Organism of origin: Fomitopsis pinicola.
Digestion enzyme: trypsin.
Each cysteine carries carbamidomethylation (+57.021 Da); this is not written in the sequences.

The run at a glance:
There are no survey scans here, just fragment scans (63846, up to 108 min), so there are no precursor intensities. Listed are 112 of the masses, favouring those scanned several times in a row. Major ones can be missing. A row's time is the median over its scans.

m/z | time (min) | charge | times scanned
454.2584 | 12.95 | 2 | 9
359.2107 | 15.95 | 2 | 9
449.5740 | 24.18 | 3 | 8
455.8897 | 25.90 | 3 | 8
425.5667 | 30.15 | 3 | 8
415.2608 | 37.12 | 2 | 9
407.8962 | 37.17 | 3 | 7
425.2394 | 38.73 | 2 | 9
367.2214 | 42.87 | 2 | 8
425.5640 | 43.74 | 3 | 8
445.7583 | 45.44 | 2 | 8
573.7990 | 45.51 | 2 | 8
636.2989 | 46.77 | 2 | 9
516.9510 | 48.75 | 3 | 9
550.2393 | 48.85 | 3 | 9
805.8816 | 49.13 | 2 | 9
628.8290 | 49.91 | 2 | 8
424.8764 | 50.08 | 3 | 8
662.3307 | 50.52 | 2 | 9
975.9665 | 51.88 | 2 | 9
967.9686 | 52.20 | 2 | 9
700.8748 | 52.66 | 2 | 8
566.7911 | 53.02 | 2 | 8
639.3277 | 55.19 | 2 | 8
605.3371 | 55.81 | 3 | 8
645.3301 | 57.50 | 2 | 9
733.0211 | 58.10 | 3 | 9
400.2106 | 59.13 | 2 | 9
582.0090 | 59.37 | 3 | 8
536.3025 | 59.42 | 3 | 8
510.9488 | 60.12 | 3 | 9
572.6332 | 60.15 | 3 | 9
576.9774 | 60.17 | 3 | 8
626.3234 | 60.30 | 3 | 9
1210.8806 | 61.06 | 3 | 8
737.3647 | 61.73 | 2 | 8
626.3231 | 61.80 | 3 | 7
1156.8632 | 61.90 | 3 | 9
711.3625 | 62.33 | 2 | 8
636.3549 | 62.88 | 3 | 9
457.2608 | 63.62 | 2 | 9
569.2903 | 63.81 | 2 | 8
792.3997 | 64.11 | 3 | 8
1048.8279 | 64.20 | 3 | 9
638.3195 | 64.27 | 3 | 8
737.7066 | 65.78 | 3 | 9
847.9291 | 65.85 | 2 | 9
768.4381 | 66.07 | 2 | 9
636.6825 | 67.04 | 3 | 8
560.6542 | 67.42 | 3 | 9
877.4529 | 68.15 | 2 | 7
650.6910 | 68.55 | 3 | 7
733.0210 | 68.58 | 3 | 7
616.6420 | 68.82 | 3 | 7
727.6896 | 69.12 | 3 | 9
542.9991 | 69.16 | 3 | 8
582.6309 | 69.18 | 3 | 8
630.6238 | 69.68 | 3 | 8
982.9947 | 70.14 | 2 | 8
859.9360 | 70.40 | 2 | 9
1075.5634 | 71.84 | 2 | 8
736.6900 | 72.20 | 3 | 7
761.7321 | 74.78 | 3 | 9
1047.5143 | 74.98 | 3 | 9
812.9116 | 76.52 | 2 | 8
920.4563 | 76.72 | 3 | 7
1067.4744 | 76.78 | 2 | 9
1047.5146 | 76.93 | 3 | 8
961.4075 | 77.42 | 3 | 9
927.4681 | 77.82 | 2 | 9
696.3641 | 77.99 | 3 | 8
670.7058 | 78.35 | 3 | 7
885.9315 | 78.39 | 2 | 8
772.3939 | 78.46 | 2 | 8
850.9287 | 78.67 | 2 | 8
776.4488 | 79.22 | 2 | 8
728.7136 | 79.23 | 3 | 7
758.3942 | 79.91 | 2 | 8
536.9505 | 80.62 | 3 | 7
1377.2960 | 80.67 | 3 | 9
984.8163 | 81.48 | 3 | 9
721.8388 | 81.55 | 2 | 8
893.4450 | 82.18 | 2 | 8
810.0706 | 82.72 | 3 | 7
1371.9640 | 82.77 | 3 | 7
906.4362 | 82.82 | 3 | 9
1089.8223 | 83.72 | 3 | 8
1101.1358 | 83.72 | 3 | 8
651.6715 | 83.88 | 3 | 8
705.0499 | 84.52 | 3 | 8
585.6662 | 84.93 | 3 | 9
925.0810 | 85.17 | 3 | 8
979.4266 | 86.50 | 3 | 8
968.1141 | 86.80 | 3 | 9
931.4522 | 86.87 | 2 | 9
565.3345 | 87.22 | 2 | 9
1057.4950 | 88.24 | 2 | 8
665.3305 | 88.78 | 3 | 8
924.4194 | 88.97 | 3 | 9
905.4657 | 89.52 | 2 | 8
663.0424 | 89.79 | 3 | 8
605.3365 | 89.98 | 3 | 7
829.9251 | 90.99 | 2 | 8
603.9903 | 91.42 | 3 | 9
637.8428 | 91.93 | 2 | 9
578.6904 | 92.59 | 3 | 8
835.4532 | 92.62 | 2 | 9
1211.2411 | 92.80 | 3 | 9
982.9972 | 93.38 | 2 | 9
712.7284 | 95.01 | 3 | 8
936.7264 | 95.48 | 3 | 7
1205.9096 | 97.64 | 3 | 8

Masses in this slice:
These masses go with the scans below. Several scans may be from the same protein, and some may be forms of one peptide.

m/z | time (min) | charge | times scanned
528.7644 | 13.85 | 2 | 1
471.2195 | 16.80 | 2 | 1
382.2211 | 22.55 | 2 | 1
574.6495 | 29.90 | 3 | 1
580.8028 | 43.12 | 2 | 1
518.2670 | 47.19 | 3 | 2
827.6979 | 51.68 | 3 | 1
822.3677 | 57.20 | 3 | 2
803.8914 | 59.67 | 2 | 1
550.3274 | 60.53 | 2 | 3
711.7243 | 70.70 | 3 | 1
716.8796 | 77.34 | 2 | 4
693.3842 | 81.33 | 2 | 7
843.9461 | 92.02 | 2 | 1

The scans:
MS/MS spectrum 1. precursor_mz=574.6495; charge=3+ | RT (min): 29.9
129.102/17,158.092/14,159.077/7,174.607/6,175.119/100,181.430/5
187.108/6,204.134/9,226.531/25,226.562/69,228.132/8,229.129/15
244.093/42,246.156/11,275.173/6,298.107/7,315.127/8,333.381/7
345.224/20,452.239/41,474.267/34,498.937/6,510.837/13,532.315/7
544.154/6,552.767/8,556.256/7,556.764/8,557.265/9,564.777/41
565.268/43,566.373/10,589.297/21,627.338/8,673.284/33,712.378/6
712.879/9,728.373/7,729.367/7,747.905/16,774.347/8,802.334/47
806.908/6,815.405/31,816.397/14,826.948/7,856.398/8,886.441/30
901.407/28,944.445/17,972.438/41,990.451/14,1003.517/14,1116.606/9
What it could be:
1. AGVAGLHIEDQVQTKR 0.90
Annotated peaks: 158.092 is y1-NH3+; 175.119 is y1+; 228.132 is b3+; 498.937 is y13+++; 532.315 is y4+; 627.338 is y10++; 712.378 is y12++; 712.879 is y12++ iso1; 747.905 is y13++; 1003.517 is y8+; 1116.606 is y9+

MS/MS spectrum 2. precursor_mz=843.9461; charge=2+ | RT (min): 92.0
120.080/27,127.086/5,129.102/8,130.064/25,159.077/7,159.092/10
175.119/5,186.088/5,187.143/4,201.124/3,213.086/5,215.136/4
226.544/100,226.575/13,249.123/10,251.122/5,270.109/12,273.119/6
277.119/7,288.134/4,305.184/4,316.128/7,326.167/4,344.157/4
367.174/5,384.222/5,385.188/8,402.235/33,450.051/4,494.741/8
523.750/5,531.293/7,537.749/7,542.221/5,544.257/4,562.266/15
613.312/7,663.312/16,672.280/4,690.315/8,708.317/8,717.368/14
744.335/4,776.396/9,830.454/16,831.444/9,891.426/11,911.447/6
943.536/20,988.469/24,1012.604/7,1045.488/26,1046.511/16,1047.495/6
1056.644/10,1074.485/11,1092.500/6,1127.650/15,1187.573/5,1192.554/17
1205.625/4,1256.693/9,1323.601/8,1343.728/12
What it could be:
1. SANASEALLLWNELR 0.99
Annotated peaks: 159.077 is b2+; 159.092 is immonium W; 175.119 is y1+; 273.119 is b3+; 344.157 is b4+; 531.293 is y4+; 542.221 is b6-H2O+; 717.368 is y5+; 830.454 is y6+; 943.536 is y7+; 1127.650 is y9+; 1256.693 is y10+; 1343.728 is y11+
Likely co-fragmented peptide: EFSDKTPWTIMFGPDLTCPGTK, 3+, precursor 843.40. Ions: 277.119 is b2+; 305.184 is y3+; 402.235 is y4+; 562.266 is y5+; 663.312 is y6+; 708.317 is b6+; 776.396 is y7+; 891.426 is y8+; 1092.500 is b9+; 1323.601 is y12+

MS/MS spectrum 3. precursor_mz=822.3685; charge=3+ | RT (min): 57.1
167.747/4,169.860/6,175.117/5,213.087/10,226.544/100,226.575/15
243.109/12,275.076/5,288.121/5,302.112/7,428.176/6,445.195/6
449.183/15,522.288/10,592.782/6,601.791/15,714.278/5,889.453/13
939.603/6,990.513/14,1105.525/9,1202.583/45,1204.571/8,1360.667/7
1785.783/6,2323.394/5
What it could be:
1. GGQMASEAVNCSAPDTGNMEVLAR 0.90
Annotated peaks: 175.117 is y1+; 243.109 is b3+; 288.121 is int ASE; 445.195 is b5+; 592.782 is y11-H2O++; 601.791 is y11++; 714.278 is b8-H2O+; 889.453 is y8+; 990.513 is y9+; 1105.525 is y10+; 1202.583 is y11+; 1360.667 is y13+

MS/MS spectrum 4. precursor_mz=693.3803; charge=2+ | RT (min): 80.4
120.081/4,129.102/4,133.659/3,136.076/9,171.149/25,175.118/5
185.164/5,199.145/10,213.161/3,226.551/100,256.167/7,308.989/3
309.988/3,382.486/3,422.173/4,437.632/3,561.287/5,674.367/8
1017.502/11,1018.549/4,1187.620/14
What it could be:
1. VVGLDEVIDLDAK 0.90
Annotated peaks: 129.102 is y1-H2O+; 171.149 is a2+; 199.145 is b2+; 256.167 is b3+; 561.287 is y5+; 674.367 is y6+; 1017.502 is y9+; 1187.620 is y11+

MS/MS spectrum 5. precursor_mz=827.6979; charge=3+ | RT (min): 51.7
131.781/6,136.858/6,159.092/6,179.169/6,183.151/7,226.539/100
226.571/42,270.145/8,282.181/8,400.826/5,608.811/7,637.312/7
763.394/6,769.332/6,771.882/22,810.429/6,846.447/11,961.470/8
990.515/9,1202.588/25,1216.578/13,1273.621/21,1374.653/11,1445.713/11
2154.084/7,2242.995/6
What it could be:
1. GGQM[Oxidation]ASEAVNCSAPDTGNMEVLAR 0.60
2. another sequence or form 0.40
Annotated peaks: 637.312 is y12++; 990.515 is y9+; 1202.588 is y11+; 1273.621 is y12+

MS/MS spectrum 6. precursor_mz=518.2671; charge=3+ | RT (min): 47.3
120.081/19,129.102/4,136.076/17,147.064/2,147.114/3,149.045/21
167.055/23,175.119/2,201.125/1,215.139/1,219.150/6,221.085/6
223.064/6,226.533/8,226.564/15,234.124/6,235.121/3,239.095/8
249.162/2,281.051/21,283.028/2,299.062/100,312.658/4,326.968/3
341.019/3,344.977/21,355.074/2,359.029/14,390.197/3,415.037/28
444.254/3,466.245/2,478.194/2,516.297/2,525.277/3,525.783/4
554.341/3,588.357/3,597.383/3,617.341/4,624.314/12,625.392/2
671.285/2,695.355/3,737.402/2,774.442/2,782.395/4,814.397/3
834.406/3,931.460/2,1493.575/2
What it could be:
1. NFLEGPLSHNPATR 0.90
Annotated peaks: 120.081 is immonium F; 175.119 is y1+; 234.124 is a2+; 444.254 is y4+; 525.277 is y10++; 695.355 is y6+; 782.395 is y7+

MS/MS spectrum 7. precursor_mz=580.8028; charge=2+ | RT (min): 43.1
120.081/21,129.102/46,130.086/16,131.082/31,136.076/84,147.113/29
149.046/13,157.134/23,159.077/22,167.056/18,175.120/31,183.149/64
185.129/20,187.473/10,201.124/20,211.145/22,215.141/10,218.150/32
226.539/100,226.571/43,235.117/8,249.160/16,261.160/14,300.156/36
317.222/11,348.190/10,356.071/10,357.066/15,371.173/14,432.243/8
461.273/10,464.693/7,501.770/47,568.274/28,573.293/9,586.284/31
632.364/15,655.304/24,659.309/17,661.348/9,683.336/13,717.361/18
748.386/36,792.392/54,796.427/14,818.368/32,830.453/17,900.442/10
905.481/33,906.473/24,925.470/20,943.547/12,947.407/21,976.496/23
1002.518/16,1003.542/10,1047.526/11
What it could be:
1. SAPLCSLDVAK 0.99
Annotated peaks: 129.102 is y1-H2O+; 130.086 is y1-NH3+; 131.082 is a2+; 147.113 is y1+; 159.077 is b2+; 201.124 is y2-NH3+; 218.150 is y2+; 317.222 is y3+; 371.173 is int PLC; 432.243 is y4+; 501.770 is y9++; 632.364 is y6+; 792.392 is y7+; 905.481 is y8+
Likely co-fragmented peptide: KNVEDPLEYSYTER, 3+, precursor 581.61. Ions: 175.120 is y1+; 568.274 is y4+; 586.284 is b5+; 655.304 is y5+; 683.336 is b6+; 796.427 is b7+; 818.368 is y6+; 925.470 is b8+; 947.407 is y7+

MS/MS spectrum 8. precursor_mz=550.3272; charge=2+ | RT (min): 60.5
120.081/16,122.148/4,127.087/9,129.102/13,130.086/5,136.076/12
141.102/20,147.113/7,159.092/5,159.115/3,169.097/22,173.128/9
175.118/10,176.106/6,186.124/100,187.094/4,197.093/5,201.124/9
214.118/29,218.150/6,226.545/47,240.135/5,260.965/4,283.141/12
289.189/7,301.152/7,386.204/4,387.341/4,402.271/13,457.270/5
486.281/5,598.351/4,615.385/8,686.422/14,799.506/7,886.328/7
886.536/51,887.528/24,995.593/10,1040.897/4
What it could be:
1. NVSLANVLAAK 0.99
Annotated peaks: 129.102 is y1-H2O+; 130.086 is y1-NH3+; 147.113 is y1+; 186.124 is a2+; 197.093 is b2-NH3+; 201.124 is y2-NH3+; 214.118 is b2+; 218.150 is y2+; 283.141 is b3-H2O+; 289.189 is y3+; 301.152 is b3+; 386.204 is int SLAN; 402.271 is y4+; 598.351 is y6-NH3+; 615.385 is y6+; 686.422 is y7+; 799.506 is y8+; 886.536 is y9+

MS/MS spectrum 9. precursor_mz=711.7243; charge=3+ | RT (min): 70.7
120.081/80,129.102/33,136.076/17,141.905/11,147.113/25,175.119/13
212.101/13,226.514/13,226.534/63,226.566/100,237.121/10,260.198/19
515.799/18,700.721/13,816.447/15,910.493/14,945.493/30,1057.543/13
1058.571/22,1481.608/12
What it could be:
1. KIFVQPNTFIENDEVVLK 0.90
Annotated peaks: 120.081 is immonium F; 129.102 is y1-H2O+; 147.113 is y1+; 260.198 is y2+; 816.447 is y7+; 945.493 is y8+; 1058.571 is y9+

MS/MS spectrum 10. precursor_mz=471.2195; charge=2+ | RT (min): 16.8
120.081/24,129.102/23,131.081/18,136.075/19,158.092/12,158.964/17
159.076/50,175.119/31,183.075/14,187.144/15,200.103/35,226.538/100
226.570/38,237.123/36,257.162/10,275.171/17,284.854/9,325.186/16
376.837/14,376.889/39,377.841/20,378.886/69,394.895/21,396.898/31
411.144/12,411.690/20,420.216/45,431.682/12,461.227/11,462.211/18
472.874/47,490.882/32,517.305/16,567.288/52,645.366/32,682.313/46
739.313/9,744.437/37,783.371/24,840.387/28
What it could be:
1. TGTDFSSAR 0.99
Annotated peaks: 120.081 is immonium F; 131.081 is a2+; 158.092 is y1-NH3+; 159.076 is b2+; 175.119 is y1+; 411.690 is y8-H2O++; 420.216 is y4+; 462.211 is parent-H2O++; 567.288 is y5+; 682.313 is y6+; 783.371 is y7+; 840.387 is y8+

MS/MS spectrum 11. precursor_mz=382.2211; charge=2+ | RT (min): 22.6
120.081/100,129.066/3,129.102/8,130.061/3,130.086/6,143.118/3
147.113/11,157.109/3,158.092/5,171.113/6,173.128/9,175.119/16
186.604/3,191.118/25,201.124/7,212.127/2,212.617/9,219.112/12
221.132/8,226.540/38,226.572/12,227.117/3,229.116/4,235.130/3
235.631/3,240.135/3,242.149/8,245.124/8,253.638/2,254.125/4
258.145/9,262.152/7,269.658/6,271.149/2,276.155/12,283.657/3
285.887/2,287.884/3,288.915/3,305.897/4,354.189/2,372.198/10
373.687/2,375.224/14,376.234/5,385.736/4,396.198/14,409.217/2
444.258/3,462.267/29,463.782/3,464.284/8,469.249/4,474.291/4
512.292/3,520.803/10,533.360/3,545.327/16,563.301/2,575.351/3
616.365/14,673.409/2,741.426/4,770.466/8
What it could be:
1. FAAVVEK 0.99
Annotated peaks: 120.081 is immonium F; 129.102 is y1-H2O+; 130.086 is y1-NH3+; 143.118 is int AV-CO; 147.113 is y1+; 171.113 is int AV; 191.118 is a2+; 201.124 is int VE-CO; 219.112 is b2+; 229.116 is int VE; 242.149 is int AAV; 258.145 is y2-H2O+; 262.152 is a3+; 276.155 is y2+; 375.224 is y3+; 474.291 is y4+; 545.327 is y5+; 616.365 is y6+
Likely co-fragmented peptide: TNRPPISLSR, 3+, precursor 380.89. Ions: 175.119 is y1+; 372.198 is b3+; 462.267 is y4+; 469.249 is b4+; 575.351 is y5+

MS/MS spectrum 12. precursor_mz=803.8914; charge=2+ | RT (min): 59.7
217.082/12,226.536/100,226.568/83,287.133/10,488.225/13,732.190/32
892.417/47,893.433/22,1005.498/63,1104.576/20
What it could be:
1. TDSAQVLGMEEAVTR 0.90
Annotated peaks: 217.082 is b2+; 287.133 is int SAQ; 892.417 is y8+; 1005.498 is y9+; 1104.576 is y10+

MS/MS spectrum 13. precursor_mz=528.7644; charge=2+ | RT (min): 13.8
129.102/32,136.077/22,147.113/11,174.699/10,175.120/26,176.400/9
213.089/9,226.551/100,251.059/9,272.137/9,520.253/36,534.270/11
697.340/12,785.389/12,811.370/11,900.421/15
What it could be:
1. RDVYYNAR 0.99
Annotated peaks: 136.077 is immonium Y; 175.120 is y1+; 272.137 is b2+; 520.253 is parent-NH3++; 534.270 is b4+; 697.340 is b5+; 785.389 is y6+; 811.370 is b6+; 900.421 is y7+

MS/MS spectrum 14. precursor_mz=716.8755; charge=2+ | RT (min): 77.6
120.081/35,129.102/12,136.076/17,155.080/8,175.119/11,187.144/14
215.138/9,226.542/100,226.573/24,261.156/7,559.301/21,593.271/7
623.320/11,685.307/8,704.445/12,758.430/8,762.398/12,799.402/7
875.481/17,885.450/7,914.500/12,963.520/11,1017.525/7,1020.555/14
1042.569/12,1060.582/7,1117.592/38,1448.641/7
What it could be:
1. DSIPGGSDFVIIGR 0.90
Annotated peaks: 120.081 is immonium F; 175.119 is y1+; 559.301 is y11++; 704.445 is y6+; 963.520 is y9+; 1020.555 is y10+; 1117.592 is y11+

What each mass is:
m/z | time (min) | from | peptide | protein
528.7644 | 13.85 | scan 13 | RDVYYNAR | Oxaloacetate acetylhydrolase (S8FQ07)
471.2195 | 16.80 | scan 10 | TGTDFSSAR | Oxaloacetate acetylhydrolase (S8FQ07)
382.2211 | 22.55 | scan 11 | FAAVVEK | Dipeptidyl peptidase 3 (S8ELQ5)
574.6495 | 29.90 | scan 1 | AGVAGLHIEDQVQTKR | Oxaloacetate acetylhydrolase (S8FQ07)
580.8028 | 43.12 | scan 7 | SAPLCSLDVAK | Dipeptidyl peptidase 3 (S8ELQ5)
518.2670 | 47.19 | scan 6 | NFLEGPLSHNPATR | Oxaloacetate acetylhydrolase (S8FQ07)
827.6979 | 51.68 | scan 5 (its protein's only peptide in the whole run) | GGQM[Oxidation]ASEAVNCSAPDTGNMEVLAR (uncertain) | Acyl-CoA dehydrogenase NM domain-like protein (A0A165SXG2), if the peptide is right (rests on one peptide)
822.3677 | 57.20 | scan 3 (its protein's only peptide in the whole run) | GGQMASEAVNCSAPDTGNMEVLAR | Acyl-CoA dehydrogenase NM domain-like protein (A0A165SXG2) (rests on one peptide)
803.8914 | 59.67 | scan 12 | TDSAQVLGMEEAVTR | Oxaloacetate acetylhydrolase (S8FQ07)
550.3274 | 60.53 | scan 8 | NVSLANVLAAK | Dipeptidyl peptidase 3 (S8ELQ5)
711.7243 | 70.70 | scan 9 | KIFVQPNTFIENDEVVLK | Dipeptidyl peptidase 3 (S8ELQ5)
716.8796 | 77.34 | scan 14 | DSIPGGSDFVIIGR | Oxaloacetate acetylhydrolase (S8FQ07)
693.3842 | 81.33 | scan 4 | VVGLDEVIDLDAK | Oxaloacetate acetylhydrolase (S8FQ07)
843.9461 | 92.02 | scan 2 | SANASEALLLWNELR | Dipeptidyl peptidase 3 (S8ELQ5)

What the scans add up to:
- Scans 1, 4, 6, 10, 12, 13 and 14: 7 peptides of Oxaloacetate acetylhydrolase (FOMPIDRAFT_1049706, S8FQ07, Fomitopsis schrenkii). These scans cover residues 43-50, 55-68, 166-181, 208-236, 321-329 and 339-351 of its 360 residues.
- Scans 2, 7, 8, 9 and 11: 5 peptides of Dipeptidyl peptidase 3 (FOMPIDRAFT_1021141, S8ELQ5, Fomitopsis schrenkii). These scans cover residues 14-24, 127-148, 399-409 and 658-675 of its 693 residues.